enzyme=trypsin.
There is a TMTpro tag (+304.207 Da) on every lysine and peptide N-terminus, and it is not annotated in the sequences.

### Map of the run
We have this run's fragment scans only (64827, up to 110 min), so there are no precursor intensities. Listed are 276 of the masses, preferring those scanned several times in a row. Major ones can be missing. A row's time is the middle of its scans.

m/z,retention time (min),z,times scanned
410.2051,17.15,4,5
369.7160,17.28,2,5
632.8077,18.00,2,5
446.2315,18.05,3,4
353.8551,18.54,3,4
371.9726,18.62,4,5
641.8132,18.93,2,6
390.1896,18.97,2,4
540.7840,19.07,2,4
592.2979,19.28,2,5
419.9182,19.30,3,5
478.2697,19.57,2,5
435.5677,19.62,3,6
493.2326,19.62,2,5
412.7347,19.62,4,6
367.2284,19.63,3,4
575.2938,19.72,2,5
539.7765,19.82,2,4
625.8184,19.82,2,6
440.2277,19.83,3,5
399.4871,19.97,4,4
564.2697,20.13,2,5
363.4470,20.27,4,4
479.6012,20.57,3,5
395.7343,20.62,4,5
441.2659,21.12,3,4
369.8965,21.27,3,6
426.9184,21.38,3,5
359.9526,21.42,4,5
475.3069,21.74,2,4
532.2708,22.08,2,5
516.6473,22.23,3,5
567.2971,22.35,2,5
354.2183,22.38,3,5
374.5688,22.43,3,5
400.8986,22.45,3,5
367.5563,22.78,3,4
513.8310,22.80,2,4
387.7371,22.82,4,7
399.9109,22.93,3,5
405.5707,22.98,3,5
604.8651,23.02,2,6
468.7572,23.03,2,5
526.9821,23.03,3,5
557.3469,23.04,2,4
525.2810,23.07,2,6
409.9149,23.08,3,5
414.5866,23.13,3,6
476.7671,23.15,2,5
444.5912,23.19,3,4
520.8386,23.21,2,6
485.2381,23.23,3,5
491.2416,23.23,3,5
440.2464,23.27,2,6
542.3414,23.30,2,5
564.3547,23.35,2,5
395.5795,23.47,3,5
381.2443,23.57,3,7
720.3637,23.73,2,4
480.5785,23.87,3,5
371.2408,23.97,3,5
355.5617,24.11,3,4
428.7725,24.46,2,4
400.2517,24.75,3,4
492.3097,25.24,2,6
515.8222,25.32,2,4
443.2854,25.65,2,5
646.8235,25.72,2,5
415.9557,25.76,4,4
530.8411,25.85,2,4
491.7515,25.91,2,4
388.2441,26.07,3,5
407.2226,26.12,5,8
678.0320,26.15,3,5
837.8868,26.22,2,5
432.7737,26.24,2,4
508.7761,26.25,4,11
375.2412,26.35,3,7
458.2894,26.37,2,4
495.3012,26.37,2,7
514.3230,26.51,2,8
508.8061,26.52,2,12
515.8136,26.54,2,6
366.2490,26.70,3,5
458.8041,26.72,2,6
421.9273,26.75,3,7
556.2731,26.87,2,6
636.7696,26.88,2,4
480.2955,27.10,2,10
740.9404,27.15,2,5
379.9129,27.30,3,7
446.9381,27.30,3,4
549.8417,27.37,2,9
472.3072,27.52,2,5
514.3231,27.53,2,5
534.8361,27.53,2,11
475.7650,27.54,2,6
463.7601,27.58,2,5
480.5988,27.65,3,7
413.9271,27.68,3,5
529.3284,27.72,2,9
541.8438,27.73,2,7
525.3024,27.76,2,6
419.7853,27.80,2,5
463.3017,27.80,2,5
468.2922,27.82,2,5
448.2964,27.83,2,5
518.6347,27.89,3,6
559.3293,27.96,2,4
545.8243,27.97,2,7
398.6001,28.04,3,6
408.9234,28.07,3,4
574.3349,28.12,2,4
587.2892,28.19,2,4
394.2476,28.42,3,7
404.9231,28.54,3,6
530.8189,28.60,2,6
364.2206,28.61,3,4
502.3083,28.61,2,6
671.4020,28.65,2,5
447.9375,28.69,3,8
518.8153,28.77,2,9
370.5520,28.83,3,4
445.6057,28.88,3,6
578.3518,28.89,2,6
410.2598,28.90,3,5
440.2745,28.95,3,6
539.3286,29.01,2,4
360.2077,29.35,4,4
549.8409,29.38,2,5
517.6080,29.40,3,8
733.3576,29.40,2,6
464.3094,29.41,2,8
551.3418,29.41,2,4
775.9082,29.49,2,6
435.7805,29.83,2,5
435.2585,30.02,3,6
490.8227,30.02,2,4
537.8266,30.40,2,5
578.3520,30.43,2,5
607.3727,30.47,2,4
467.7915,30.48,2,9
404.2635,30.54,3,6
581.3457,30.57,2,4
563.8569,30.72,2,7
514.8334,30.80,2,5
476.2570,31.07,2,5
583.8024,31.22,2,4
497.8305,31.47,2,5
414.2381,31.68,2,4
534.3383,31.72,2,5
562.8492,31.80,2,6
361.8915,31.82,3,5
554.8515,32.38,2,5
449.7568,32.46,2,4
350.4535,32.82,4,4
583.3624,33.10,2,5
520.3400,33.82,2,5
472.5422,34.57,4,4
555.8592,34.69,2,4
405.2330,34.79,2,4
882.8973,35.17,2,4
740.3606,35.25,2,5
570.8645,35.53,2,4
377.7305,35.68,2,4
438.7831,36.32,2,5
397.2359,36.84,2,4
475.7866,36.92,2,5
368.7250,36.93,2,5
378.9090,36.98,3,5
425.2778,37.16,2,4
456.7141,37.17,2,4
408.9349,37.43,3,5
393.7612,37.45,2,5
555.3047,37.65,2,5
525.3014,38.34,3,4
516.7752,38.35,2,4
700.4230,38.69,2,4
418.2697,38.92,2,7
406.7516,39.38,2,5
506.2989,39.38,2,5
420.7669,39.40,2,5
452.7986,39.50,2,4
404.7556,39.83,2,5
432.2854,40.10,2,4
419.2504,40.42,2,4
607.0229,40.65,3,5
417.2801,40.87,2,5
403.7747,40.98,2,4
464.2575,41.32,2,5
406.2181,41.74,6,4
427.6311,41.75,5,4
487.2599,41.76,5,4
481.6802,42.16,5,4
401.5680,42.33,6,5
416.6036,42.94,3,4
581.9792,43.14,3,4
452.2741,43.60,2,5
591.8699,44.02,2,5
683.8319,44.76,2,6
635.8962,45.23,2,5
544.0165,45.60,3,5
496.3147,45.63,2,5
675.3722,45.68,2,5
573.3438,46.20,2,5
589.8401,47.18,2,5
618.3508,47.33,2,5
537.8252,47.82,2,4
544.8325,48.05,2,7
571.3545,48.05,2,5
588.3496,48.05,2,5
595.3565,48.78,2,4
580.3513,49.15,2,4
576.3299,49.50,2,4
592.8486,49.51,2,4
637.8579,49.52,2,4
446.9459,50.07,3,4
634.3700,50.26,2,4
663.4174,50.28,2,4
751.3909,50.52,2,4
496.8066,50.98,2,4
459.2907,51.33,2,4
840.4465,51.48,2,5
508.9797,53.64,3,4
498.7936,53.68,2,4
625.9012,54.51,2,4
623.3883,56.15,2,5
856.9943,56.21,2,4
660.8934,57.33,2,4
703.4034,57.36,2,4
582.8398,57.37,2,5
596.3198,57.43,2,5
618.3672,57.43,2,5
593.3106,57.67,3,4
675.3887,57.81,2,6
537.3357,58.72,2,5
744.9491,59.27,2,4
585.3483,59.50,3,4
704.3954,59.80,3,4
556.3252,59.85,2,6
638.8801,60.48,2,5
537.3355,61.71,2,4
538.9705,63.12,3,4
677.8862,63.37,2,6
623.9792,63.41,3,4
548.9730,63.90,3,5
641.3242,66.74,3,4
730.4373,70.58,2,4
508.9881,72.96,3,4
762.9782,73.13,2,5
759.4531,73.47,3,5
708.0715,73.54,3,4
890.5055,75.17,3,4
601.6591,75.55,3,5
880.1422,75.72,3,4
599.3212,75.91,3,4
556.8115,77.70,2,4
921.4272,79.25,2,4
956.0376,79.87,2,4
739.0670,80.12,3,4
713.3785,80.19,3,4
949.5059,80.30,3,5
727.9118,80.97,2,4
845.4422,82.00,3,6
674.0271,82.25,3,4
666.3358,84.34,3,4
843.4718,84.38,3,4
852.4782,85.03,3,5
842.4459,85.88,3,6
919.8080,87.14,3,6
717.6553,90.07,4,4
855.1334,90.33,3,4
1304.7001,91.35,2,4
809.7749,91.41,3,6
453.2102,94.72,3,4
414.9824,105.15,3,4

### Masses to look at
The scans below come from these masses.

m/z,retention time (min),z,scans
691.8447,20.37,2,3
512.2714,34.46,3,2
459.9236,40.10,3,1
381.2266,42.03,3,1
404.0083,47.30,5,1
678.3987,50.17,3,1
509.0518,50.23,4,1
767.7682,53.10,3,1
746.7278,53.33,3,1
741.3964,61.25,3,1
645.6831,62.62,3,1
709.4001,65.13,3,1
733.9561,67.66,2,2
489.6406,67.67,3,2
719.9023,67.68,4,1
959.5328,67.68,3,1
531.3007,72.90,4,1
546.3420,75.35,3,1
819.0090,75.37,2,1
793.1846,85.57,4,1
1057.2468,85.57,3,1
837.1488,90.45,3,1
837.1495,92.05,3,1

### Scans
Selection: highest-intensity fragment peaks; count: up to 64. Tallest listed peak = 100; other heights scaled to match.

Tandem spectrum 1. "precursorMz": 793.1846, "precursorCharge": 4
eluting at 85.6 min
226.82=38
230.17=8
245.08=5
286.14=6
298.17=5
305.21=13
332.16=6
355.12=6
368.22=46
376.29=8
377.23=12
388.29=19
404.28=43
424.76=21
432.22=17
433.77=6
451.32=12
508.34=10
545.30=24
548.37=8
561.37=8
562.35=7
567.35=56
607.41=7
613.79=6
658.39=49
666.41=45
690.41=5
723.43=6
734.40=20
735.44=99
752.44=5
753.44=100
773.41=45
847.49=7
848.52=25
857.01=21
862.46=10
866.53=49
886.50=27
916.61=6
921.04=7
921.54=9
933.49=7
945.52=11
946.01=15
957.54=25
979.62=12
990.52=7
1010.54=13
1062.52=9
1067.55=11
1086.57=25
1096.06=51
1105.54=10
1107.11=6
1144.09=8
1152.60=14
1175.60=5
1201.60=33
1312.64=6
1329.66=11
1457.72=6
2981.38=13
Best match: VYVSILGDEKQQDEALDLLQER
Estimated confidence: 0.99
Explained peaks:
432.22	y(3)
545.30	y(4)
658.39	y(5)
773.41	y(6)
886.50	y(7)
957.54	y(8)
1086.57	y(9)
1201.60	y(10)
1329.66	y(11)
1457.72	y(12)
945.52	y(13)++
1067.55	y(15)++
1096.06	y(16)++
1152.60	y(17)++
404.28	b(1)
567.35	b(2)
666.41	b(3)
753.44	b(4)
866.53	b(5)
979.62	b(6)
857.01	b(10)++
921.04	b(11)++
1107.11	b(14)++
1312.64	y(11)-NH3
1144.09	y(17)-NH3++
735.44	b(4)-H2O
848.52	b(5)-H2O
376.29	a(1)
245.08	int DE
286.14	int LGD
561.37	int KQ
562.35	int EK
690.41	int EKQ
734.40	int GDEK
305.21	intact tag
921.54	b(11)++ M+1
946.01	y(13)++ M+1

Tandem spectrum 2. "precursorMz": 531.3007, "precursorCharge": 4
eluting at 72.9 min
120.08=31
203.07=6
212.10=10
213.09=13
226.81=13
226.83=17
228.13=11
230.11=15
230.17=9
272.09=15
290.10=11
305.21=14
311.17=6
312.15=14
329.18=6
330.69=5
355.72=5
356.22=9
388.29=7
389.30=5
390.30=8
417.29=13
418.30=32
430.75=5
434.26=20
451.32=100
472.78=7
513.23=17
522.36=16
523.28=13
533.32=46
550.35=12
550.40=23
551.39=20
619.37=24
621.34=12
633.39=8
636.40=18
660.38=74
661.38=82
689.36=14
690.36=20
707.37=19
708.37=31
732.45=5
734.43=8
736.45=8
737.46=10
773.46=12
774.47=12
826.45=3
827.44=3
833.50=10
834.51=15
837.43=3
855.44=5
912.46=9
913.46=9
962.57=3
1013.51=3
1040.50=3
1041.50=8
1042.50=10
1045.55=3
Best match: unidentified

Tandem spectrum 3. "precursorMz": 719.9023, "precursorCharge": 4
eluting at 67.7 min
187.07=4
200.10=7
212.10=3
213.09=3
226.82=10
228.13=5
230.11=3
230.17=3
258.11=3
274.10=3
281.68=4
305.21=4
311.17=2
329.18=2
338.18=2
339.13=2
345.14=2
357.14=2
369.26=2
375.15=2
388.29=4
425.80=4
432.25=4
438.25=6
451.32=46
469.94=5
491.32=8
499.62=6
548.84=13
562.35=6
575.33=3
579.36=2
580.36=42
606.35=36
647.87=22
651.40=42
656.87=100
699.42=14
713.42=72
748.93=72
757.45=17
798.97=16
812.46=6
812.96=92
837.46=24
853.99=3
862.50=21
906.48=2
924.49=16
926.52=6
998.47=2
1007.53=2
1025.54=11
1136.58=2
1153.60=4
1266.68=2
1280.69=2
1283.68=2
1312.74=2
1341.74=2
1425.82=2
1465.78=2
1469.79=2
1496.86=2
Best match: KLMDDTIAQVQTSGEAEK
Estimated confidence: 0.99
Explained peaks:
451.32	y(1)
580.36	y(2)
651.40	y(3)
837.46	y(5)
924.49	y(6)
1025.54	y(7)
1153.60	y(8)
369.26	b(1)++
425.80	b(2)++
491.32	b(3)++
548.84	b(4)++
606.35	b(5)++
1312.74	b(6)
656.87	b(6)++
1425.82	b(7)
713.42	b(7)++
1496.86	b(8)
748.93	b(8)++
812.96	b(9)++
862.50	b(10)++
926.52	b(11)++
562.35	y(2)-H2O
281.68	y(2)-H2O++
906.48	y(6)-H2O
1007.53	y(7)-H2O
1136.58	y(8)-NH3
647.87	b(6)-H2O++
853.99	b(10)-NH3++
187.07	int GE
200.10	int AQ
212.10	int QT-H2O
228.13	int QV
230.11	int QT
258.11	int GEA
274.10	int SGE
311.17	int VQT-H2O
329.18	int VQT
345.14	int SGEA
375.15	int TSGE
305.21	intact tag

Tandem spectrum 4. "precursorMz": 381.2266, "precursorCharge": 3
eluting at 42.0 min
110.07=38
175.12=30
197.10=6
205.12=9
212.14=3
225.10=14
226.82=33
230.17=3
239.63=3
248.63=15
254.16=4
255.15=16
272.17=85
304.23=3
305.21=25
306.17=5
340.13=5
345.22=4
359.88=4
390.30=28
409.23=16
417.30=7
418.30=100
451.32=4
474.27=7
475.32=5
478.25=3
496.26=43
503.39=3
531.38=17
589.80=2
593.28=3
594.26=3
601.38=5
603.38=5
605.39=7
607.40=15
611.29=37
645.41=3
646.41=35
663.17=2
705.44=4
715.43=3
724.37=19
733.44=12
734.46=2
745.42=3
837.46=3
Best match: LLDSHPR
Estimated confidence: 0.99
Explained peaks:
175.12	y(1)
272.17	y(2)
409.23	y(3)
205.12	y(3)++
496.26	y(4)
248.63	y(4)++
611.29	y(5)
724.37	y(6)
418.30	b(1)
531.38	b(2)
646.41	b(3)
733.44	b(4)
254.16	y(2)-H2O
255.15	y(2)-NH3
478.25	y(4)-H2O
239.63	y(4)-H2O++
593.28	y(5)-H2O
594.26	y(5)-NH3
715.43	b(4)-H2O
390.30	a(1)
503.39	a(2)
705.44	a(4)
197.10	int SH-CO
225.10	int SH
340.13	int DSH
110.07	Imm-H
305.21	intact tag

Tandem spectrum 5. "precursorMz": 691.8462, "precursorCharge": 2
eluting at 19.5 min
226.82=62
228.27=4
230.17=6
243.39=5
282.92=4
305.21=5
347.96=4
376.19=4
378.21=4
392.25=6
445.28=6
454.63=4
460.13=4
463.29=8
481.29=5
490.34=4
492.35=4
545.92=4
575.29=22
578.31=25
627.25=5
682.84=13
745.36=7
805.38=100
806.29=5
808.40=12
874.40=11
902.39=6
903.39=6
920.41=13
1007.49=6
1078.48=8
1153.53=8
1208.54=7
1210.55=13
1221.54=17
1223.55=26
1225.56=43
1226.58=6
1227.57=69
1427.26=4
Best match: SAN(deam)TEAQGSGR
Estimated confidence: 0.98
Explained peaks:
376.19	y(4)
575.29	y(6)
805.38	y(8)
920.41	y(9)
392.25	b(1)
463.29	b(2)
578.31	b(3)
808.40	b(5)
1007.49	b(7)
445.28	b(2)-H2O
682.84	p-H2O++
305.21	intact tag

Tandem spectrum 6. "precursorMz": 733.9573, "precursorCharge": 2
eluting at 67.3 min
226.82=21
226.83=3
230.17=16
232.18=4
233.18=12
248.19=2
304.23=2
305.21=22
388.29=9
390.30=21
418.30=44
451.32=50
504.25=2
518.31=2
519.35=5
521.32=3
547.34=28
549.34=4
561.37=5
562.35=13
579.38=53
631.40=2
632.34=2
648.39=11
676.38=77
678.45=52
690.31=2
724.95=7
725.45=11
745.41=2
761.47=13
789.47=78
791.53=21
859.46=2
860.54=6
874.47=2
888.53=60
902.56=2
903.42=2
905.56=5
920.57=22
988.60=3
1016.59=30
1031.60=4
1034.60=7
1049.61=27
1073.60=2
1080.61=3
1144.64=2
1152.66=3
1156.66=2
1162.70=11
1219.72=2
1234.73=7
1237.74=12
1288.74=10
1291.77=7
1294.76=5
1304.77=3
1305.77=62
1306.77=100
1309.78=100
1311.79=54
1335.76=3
Best match: LEEIVQK
Estimated confidence: 0.99
Explained peaks:
451.32	y(1)
579.38	y(2)
678.45	y(3)
791.53	y(4)
920.57	y(5)
1049.61	y(6)
418.30	b(1)
547.34	b(2)
676.38	b(3)
789.47	b(4)
888.53	b(5)
1016.59	b(6)
561.37	y(2)-H2O
562.35	y(2)-NH3
902.56	y(5)-H2O
1031.60	y(6)-H2O
390.30	a(1)
519.35	a(2)
648.39	a(3)
761.47	a(4)
860.54	a(5)
988.60	a(6)
724.95	p-H2O++
725.45	p-NH3++
305.21	intact tag

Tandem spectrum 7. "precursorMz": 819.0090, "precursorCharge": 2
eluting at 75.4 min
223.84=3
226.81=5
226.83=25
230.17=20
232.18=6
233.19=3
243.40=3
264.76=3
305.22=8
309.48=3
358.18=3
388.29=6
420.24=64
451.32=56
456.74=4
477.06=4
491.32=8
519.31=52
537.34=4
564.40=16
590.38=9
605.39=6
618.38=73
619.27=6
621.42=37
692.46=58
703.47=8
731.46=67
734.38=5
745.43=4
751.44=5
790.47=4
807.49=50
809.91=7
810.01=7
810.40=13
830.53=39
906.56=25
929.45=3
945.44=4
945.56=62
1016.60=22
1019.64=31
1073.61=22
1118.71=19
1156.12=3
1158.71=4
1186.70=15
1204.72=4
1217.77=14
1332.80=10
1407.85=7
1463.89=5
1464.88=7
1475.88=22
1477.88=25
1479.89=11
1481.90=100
Best match: DVVLVDAGLK
Estimated confidence: 0.99
Explained peaks:
451.32	y(1)
564.40	y(2)
621.42	y(3)
692.46	y(4)
807.49	y(5)
906.56	y(6)
1019.64	y(7)
1118.71	y(8)
1217.77	y(9)
420.24	b(1)
519.31	b(2)
618.38	b(3)
731.46	b(4)
830.53	b(5)
945.56	b(6)
1016.60	b(7)
1073.61	b(8)
1186.70	b(9)
790.47	y(5)-NH3
491.32	a(2)
590.38	a(3)
703.47	a(4)
1158.71	a(9)
810.01	p-H2O++
305.22	intact tag

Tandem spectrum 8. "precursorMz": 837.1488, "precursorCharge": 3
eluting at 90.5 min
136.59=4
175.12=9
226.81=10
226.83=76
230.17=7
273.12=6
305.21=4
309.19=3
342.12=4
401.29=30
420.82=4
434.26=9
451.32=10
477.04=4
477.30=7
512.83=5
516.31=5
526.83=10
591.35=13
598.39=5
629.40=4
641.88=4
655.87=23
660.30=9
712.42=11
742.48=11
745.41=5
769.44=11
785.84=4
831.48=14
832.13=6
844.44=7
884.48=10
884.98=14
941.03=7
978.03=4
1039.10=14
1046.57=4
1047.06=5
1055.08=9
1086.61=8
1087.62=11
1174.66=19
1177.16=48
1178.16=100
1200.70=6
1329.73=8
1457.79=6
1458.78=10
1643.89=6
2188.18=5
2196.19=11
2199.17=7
Best match: EKSVEELNTELLN(deam)LLR
Estimated confidence: 0.99
Explained peaks:
175.12	y(1)
401.29	y(3)
516.31	y(4)
629.40	y(5)
742.48	y(6)
1086.61	y(9)
1457.79	y(12)
1643.89	y(14)
434.26	b(1)
477.30	b(3)++
526.83	b(4)++
591.35	b(5)++
655.87	b(6)++
712.42	b(7)++
769.44	b(8)++
884.48	b(10)++
941.03	b(11)++
1055.08	b(13)++
1046.57	b(13)-NH3++
831.48	p-NH3+++
305.21	intact tag
884.98	b(10)++ M+1
1087.62	y(9) M+1
1458.78	y(12) M+1

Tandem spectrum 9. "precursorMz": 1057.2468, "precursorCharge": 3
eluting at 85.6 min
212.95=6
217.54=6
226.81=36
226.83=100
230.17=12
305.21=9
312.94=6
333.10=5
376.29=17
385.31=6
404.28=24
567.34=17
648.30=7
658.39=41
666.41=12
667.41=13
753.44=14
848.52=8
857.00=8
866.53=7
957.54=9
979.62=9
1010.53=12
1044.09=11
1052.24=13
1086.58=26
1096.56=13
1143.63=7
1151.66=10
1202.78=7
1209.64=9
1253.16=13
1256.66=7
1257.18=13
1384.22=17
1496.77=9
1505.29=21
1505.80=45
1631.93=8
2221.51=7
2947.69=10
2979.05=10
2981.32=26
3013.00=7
The same neutral mass as scan 1, in a different charge state and at about the same time. Shared peaks include scan 1's b(3), b(4), b(5), b(6), b(10)++, y(5), y(8) and y(9).
Best match: VYVSILGDEKQQDEALDLLQER
Estimated confidence: 0.99
Explained peaks:
658.39	y(5)
957.54	y(8)
1086.58	y(9)
404.28	b(1)
567.34	b(2)
666.41	b(3)
753.44	b(4)
866.53	b(5)
979.62	b(6)
1151.66	b(8)
857.00	b(10)++
1256.66	b(17)++
848.52	b(5)-H2O
376.29	a(1)
305.21	intact tag

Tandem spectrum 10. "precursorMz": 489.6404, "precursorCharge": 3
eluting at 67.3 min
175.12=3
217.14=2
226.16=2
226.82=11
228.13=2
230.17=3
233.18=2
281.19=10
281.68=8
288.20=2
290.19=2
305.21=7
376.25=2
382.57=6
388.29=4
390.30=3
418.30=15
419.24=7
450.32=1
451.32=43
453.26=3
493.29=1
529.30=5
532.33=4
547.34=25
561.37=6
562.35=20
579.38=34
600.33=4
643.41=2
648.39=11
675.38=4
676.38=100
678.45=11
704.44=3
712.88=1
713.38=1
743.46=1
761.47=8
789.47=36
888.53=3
The same neutral mass as scan 6, in a different charge state and at about the same time. Shared peaks include that scan's b(1), b(2), b(3), b(4), b(5), y(1), y(2) and y(3).
Best match: LEEIVQK
Estimated confidence: 0.95
Explained peaks:
451.32	y(1)
226.16	y(1)++
579.38	y(2)
290.19	y(2)++
678.45	y(3)
418.30	b(1)
547.34	b(2)
676.38	b(3)
789.47	b(4)
888.53	b(5)
561.37	y(2)-H2O
562.35	y(2)-NH3
281.68	y(2)-NH3++
390.30	a(1)
648.39	a(3)
761.47	a(4)
228.13	int VQ
305.21	intact tag

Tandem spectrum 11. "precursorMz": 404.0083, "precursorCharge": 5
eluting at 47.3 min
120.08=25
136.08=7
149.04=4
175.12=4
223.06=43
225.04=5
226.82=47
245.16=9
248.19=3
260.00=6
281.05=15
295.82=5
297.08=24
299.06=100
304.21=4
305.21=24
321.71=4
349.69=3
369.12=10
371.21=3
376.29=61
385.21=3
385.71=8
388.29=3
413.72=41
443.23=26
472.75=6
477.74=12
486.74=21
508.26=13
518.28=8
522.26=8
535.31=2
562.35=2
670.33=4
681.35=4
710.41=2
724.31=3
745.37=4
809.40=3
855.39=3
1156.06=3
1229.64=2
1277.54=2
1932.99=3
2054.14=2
Best match: RHGDDSAFGAYFGRR
Estimated confidence: 0.99
Explained peaks:
175.12	y(1)
535.31	y(4)
349.69	y(5)++
385.21	y(6)++
413.72	y(7)++
385.71	b(4)++
443.23	b(5)++
295.82	b(5)+++
486.74	b(6)++
522.26	b(7)++
371.21	y(3)-NH3
518.28	y(4)-NH3
681.35	y(5)-NH3
809.40	y(7)-NH3
477.74	b(6)-H2O++
120.08	Imm-F
136.08	Imm-Y
305.21	intact tag

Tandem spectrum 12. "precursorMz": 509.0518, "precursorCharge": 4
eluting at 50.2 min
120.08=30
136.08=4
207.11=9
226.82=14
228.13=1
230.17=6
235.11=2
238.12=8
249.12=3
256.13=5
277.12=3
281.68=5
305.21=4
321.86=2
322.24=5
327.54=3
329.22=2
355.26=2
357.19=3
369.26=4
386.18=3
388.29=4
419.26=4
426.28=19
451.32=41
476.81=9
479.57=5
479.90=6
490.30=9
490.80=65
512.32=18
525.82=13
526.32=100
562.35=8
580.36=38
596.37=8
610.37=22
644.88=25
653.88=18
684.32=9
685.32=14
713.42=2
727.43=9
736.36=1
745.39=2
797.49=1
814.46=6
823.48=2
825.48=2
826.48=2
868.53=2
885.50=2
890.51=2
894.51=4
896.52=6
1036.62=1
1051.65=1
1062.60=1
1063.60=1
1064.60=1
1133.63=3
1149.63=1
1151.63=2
Best match: KNEAPASFEK
Estimated confidence: 0.99
Explained peaks:
451.32	y(1)
580.36	y(2)
727.43	y(3)
814.46	y(4)
885.50	y(5)
369.26	b(1)++
426.28	b(2)++
490.80	b(3)++
526.32	b(4)++
610.37	b(6)++
653.88	b(7)++
562.35	y(2)-H2O
281.68	y(2)-H2O++
644.88	b(7)-H2O++
207.11	int SF-CO
235.11	int SF
238.12	int PAS-H2O
249.12	int FE-CO
256.13	int PAS
277.12	int FE
120.08	Imm-F
305.21	intact tag

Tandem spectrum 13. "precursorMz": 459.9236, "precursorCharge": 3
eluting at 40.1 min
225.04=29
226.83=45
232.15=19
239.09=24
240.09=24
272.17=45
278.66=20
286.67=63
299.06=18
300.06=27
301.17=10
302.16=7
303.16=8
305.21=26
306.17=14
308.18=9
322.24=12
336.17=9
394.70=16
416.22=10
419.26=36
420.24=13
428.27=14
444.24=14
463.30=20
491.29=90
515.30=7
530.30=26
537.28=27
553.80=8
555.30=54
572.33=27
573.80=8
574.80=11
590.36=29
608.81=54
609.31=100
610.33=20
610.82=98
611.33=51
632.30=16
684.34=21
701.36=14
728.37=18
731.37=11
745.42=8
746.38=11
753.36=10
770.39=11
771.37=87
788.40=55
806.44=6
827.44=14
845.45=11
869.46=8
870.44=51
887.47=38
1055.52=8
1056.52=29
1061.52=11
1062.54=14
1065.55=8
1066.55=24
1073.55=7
Best match: WVSEGSRPR
Estimated confidence: 0.99
Explained peaks:
272.17	y(2)
428.27	y(3)
515.30	y(4)
572.33	y(5)
286.67	y(5)++
701.36	y(6)
788.40	y(7)
394.70	y(7)++
887.47	y(8)
444.24	y(8)++
491.29	b(1)
590.36	b(2)
806.44	b(4)
553.80	b(7)++
555.30	y(5)-NH3
684.34	y(6)-NH3
770.39	y(7)-H2O
771.37	y(7)-NH3
869.46	y(8)-H2O
870.44	y(8)-NH3
845.45	b(5)-H2O
463.30	a(1)
305.21	intact tag

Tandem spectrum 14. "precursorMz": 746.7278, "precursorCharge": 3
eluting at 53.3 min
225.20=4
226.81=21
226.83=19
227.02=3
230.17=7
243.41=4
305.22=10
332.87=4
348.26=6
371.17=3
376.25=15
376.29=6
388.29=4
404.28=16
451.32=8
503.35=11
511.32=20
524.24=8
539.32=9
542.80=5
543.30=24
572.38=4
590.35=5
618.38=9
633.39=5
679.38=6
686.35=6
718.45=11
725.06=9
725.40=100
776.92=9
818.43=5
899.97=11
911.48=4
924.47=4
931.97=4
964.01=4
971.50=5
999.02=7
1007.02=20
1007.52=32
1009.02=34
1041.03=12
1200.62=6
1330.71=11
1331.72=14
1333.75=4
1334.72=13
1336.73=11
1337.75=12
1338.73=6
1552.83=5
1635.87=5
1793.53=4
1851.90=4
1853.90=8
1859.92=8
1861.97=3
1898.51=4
Best match: AYM(ox)GPVVDKEAYDR
Estimated confidence: 0.90
Explained peaks:
524.24	y(4)
543.30	y(6)++
1200.62	y(7)
1552.83	y(11)
776.92	y(11)++
931.97	y(13)++
376.25	b(1)
539.32	b(2)
686.35	b(3)
1635.87	y(12)-CH4SO
899.97	y(13)-CH4SO++
679.38	b(4)-CH4SO
348.26	a(1)
511.32	a(2)
725.40	p-CH4SO+++
305.22	intact tag

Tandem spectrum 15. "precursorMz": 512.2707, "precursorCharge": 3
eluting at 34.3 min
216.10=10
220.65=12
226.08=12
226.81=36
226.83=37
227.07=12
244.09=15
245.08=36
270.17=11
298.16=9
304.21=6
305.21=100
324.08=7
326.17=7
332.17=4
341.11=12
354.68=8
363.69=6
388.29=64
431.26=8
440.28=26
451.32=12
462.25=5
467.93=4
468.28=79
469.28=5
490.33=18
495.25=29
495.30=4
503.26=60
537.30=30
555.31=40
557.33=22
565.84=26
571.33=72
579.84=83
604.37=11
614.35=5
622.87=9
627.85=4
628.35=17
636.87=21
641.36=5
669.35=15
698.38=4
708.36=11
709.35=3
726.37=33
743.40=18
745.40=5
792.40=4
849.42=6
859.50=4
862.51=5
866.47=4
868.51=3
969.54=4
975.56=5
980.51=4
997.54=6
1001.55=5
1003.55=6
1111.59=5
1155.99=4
Best match: YSNGKNED
Estimated confidence: 0.99
Explained peaks:
980.51	y(6)
468.28	b(1)
555.31	b(2)
669.35	b(3)
726.37	b(4)
579.84	b(5)++
636.87	b(6)++
245.08	y(2)-H2O
792.40	y(4)-NH3
849.42	y(5)-NH3
537.30	b(2)-H2O
708.36	b(4)-H2O
709.35	b(4)-NH3
571.33	b(5)-NH3++
628.35	b(6)-NH3++
440.28	a(1)
641.36	a(3)
698.38	a(4)
216.10	int NE-CO
226.08	int NE-H2O
244.09	int NE
490.33	int GK
604.37	int NGK
305.21	intact tag

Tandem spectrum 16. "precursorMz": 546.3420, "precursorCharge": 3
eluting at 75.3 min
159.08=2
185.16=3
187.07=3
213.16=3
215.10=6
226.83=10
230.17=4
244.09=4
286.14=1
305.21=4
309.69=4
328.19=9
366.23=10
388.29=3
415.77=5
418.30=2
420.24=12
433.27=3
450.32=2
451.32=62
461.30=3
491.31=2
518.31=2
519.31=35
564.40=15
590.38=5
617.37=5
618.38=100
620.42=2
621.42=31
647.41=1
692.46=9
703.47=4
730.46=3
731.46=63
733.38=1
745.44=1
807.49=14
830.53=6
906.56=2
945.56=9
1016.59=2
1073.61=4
Same neutral mass as scan 7, at another charge and at about the same time. The peaks in common include scan 7's b(7), b(8), y(1), y(2), y(3), y(4), y(5) and y(6).
Best match: DVVLVDAGLK
Estimated confidence: 0.99
Explained peaks:
451.32	y(1)
564.40	y(2)
621.42	y(3)
692.46	y(4)
807.49	y(5)
906.56	y(6)
420.24	b(1)
519.31	b(2)
618.38	b(3)
731.46	b(4)
830.53	b(5)
945.56	b(6)
1016.59	b(7)
1073.61	b(8)
491.31	a(2)
590.38	a(3)
703.47	a(4)
159.08	int DA-CO
185.16	int VL-CO
187.07	int DA
213.16	int VL
215.10	int VD
244.09	int DAG
286.14	int VDA
328.19	int LVD
305.21	intact tag

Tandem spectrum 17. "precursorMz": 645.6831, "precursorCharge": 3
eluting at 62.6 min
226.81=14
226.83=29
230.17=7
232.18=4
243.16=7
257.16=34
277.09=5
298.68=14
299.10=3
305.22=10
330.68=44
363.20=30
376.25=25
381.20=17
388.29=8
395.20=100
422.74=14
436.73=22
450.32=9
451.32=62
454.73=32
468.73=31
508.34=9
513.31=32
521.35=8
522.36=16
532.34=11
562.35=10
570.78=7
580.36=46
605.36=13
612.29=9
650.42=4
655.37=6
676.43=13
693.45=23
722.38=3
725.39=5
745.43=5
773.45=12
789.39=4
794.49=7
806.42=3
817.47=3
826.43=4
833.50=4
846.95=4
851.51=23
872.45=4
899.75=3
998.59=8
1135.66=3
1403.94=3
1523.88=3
Best match: AHM(ox)EFFGTIEK at M+1
Estimated confidence: 0.99
Explained peaks:
451.32	y(1)
580.36	y(2)
693.45	y(3)
794.49	y(4)
851.51	y(5)
998.59	y(6)
376.25	b(1)
513.31	b(2)
257.16	b(2)++
330.68	b(3)++
789.39	b(4)
395.20	b(4)++
468.73	b(5)++
570.78	b(7)++
562.35	y(2)-H2O
833.50	y(5)-H2O
725.39	b(4)-CH4SO
872.45	b(5)-CH4SO
612.29	b(8)-H2O++
277.09	int M(ox)E
305.22	intact tag

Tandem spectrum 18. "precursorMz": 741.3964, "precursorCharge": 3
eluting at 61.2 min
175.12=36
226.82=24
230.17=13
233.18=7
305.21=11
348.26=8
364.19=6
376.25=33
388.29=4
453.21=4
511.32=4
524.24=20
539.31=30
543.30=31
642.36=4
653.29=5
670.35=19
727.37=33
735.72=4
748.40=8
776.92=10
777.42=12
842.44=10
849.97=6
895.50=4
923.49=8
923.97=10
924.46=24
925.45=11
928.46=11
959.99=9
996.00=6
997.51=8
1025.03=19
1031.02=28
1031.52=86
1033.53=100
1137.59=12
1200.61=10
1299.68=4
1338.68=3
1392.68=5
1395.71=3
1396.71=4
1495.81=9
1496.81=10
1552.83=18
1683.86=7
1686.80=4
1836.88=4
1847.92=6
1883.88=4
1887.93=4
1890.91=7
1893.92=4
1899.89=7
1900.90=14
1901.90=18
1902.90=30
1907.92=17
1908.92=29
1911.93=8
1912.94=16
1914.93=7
Relative to scan 14, this peptide measures about 15.99 Da lighter. Recurring here: that scan's b(1), b(2), y(4), y(6)++, y(7), y(11) and y(11)++. Shifted by that mass, divided by the ion's charge: that scan's b(3) to 670.35, y(13)++ to 923.97.
Best match: AYMGPVVDKEAYDR
Estimated confidence: 0.99
Explained peaks:
175.12	y(1)
453.21	y(3)
524.24	y(4)
653.29	y(5)
543.30	y(6)++
1200.61	y(7)
1299.68	y(8)
1495.81	y(10)
748.40	y(10)++
1552.83	y(11)
776.92	y(11)++
1683.86	y(12)
842.44	y(12)++
923.97	y(13)++
376.25	b(1)
539.31	b(2)
670.35	b(3)
727.37	b(4)
923.49	b(6)
1137.59	b(8)
849.97	b(10)++
348.26	a(1)
511.32	a(2)
642.36	a(3)
895.50	a(6)
735.72	p-NH3+++
305.21	intact tag
777.42	y(11)++ M+1
1496.81	y(10) M+1

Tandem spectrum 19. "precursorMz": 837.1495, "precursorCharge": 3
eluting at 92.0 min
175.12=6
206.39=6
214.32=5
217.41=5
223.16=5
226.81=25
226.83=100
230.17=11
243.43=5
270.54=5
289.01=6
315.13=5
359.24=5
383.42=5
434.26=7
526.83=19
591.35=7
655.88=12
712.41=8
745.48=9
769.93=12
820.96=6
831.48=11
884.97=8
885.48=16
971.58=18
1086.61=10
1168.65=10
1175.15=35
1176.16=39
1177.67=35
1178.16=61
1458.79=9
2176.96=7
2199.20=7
Same precursor as scan 8, but 2 min later. A modification may sit on another residue here, which would move the fragments between the two sites. Shared peaks include scan 8's b(1), b(4)++, b(5)++, b(6)++, b(7)++, y(1) and y(9).
Best match: EKSVEELN(deam)TELLNLLR
Estimated confidence: 0.99
Explained peaks:
175.12	y(1)
971.58	y(8)
1086.61	y(9)
434.26	b(1)
526.83	b(4)++
591.35	b(5)++
655.88	b(6)++
712.41	b(7)++
769.93	b(8)++
884.97	b(10)++
831.48	p-NH3+++
885.48	b(10)++ M+1

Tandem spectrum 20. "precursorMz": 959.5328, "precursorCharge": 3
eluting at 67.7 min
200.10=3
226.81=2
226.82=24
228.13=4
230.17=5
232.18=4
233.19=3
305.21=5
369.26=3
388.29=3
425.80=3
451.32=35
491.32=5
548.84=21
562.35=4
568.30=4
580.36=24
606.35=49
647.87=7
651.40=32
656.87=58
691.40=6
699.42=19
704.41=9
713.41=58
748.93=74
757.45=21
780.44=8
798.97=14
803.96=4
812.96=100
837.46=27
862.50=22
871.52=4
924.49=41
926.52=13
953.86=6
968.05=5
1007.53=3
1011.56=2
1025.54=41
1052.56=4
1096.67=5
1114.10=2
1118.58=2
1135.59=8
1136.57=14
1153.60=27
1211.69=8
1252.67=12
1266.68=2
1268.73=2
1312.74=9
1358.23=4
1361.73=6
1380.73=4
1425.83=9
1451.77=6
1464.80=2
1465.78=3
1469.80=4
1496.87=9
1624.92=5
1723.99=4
The same neutral mass as scan 3, at another charge and at about the same time. The peaks in common include scan 3's b(11)++, y(1), y(2), y(3), y(5), y(6), y(7) and y(8).
Best match: KLMDDTIAQVQTSGEAEK
Estimated confidence: 0.99
Explained peaks:
451.32	y(1)
580.36	y(2)
651.40	y(3)
780.44	y(4)
837.46	y(5)
924.49	y(6)
1025.54	y(7)
1153.60	y(8)
1252.67	y(9)
1380.73	y(10)
1451.77	y(11)
369.26	b(1)++
425.80	b(2)++
491.32	b(3)++
1096.67	b(4)
548.84	b(4)++
1211.69	b(5)
606.35	b(5)++
1312.74	b(6)
656.87	b(6)++
1425.83	b(7)
713.41	b(7)++
1496.87	b(8)
748.93	b(8)++
1624.92	b(9)
812.96	b(9)++
1723.99	b(10)
862.50	b(10)++
926.52	b(11)++
562.35	y(2)-H2O
1007.53	y(7)-H2O
1135.59	y(8)-H2O
1136.57	y(8)-NH3
568.30	y(8)-H2O++
647.87	b(6)-H2O++
704.41	b(7)-H2O++
803.96	b(9)-H2O++
968.05	b(12)-H2O++
1011.56	b(13)-H2O++
953.86	p-NH3+++
200.10	int AQ
228.13	int QV
305.21	intact tag

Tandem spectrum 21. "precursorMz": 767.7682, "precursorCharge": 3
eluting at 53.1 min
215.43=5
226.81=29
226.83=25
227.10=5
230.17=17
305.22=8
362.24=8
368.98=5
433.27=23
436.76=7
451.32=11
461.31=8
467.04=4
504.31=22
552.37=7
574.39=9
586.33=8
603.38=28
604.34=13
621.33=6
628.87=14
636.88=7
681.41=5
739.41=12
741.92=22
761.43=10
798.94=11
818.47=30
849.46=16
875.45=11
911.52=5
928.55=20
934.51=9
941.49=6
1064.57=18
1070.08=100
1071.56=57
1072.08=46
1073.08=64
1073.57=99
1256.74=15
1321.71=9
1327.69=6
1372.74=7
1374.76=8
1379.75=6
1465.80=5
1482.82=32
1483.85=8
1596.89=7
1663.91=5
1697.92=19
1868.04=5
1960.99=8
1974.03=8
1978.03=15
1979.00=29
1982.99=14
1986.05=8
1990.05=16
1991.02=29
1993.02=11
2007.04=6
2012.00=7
Best match: QAVTNPENTIYSAKR at M+1
Estimated confidence: 0.99
Explained peaks:
928.55	y(5)
1256.74	y(8)
628.87	y(8)++
1482.82	y(10)
741.92	y(10)++
1596.89	y(11)
798.94	y(11)++
1697.92	y(12)
849.46	y(12)++
1868.04	y(14)
934.51	y(14)++
433.27	b(1)
504.31	b(2)
603.38	b(3)
818.47	b(5)
1372.74	b(10)
911.52	y(5)-NH3
1465.80	y(10)-NH3
761.43	p-H2O+++
305.22	intact tag

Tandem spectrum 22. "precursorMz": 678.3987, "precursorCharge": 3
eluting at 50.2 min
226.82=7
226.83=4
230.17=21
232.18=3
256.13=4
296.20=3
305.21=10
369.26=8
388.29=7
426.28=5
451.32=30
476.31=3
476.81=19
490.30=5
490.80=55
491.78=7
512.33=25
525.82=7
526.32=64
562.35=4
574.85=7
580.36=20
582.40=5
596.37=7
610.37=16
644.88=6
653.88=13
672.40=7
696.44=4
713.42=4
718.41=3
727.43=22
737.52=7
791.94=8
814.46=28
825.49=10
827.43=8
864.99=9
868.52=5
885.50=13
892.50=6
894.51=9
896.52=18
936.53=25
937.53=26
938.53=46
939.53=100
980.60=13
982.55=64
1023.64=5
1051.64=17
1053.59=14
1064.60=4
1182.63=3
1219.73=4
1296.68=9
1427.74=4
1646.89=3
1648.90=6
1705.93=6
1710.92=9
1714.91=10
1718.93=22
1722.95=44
Same neutral mass as scan 12, at another charge and at about the same time. The peaks in common include scan 12's b(4)++, b(6)++, b(7)++, y(1), y(2), y(3), y(4) and y(5).
Best match: KNEAPASFEK
Estimated confidence: 0.99
Explained peaks:
451.32	y(1)
580.36	y(2)
727.43	y(3)
814.46	y(4)
885.50	y(5)
982.55	y(6)
491.78	y(6)++
1053.59	y(7)
1182.63	y(8)
1296.68	y(9)
737.52	b(1)
369.26	b(1)++
426.28	b(2)++
980.60	b(3)
490.80	b(3)++
1051.64	b(4)
526.32	b(4)++
574.85	b(5)++
1219.73	b(6)
610.37	b(6)++
653.88	b(7)++
791.94	b(9)++
562.35	y(2)-H2O
644.88	b(7)-H2O++
718.41	b(8)-H2O++
1023.64	a(4)
672.40	p-H2O+++
256.13	int PAS
305.21	intact tag

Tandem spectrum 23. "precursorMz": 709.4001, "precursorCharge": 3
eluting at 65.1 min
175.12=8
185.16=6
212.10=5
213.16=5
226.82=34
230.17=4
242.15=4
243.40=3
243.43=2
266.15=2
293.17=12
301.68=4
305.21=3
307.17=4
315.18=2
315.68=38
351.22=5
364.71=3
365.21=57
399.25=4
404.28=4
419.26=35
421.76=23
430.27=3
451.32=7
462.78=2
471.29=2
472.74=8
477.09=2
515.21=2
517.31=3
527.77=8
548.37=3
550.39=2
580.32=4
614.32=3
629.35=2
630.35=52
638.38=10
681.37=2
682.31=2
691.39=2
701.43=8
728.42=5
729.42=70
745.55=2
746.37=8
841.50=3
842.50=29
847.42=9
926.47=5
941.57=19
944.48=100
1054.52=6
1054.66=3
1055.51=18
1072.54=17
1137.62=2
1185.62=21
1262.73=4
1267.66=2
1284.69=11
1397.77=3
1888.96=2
Best match: NPNVIVIQPTDNSALAR
Estimated confidence: 0.99
Explained peaks:
175.12	y(1)
430.27	y(4)
517.31	y(5)
746.37	y(7)
847.42	y(8)
944.48	y(9)
472.74	y(9)++
1072.54	y(10)
1185.62	y(11)
1284.69	y(12)
1397.77	y(13)
419.26	b(1)
630.35	b(3)
729.42	b(4)
842.50	b(5)
941.57	b(6)
1054.66	b(7)
614.32	y(6)-NH3
926.47	y(9)-H2O
1054.52	y(10)-H2O
1055.51	y(10)-NH3
527.77	y(10)-H2O++
1267.66	y(12)-NH3
701.43	a(4)
185.16	int VI-CO
212.10	int PN
213.16	int VI
242.15	int IQ
515.21	int PTDNS
305.21	intact tag

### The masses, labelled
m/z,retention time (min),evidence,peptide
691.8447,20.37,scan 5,SAN(deam)TEAQGSGR
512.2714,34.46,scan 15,YSNGKNED
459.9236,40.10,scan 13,WVSEGSRPR
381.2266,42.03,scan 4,LLDSHPR
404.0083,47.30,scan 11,RHGDDSAFGAYFGRR
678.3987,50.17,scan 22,KNEAPASFEK
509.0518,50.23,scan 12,KNEAPASFEK
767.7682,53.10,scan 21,QAVTNPENTIYSAKR at M+1
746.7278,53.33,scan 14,AYM(ox)GPVVDKEAYDR
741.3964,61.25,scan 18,AYMGPVVDKEAYDR
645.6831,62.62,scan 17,AHM(ox)EFFGTIEK at M+1
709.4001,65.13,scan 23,NPNVIVIQPTDNSALAR
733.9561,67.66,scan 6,LEEIVQK
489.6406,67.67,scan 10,LEEIVQK
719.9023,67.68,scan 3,KLMDDTIAQVQTSGEAEK
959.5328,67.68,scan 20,KLMDDTIAQVQTSGEAEK
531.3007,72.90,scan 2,unknown
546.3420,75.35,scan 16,DVVLVDAGLK
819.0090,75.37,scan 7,DVVLVDAGLK
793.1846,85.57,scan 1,VYVSILGDEKQQDEALDLLQER
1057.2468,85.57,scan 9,VYVSILGDEKQQDEALDLLQER
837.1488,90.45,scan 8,EKSVEELNTELLN(deam)LLR
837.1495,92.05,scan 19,EKSVEELN(deam)TELLNLLR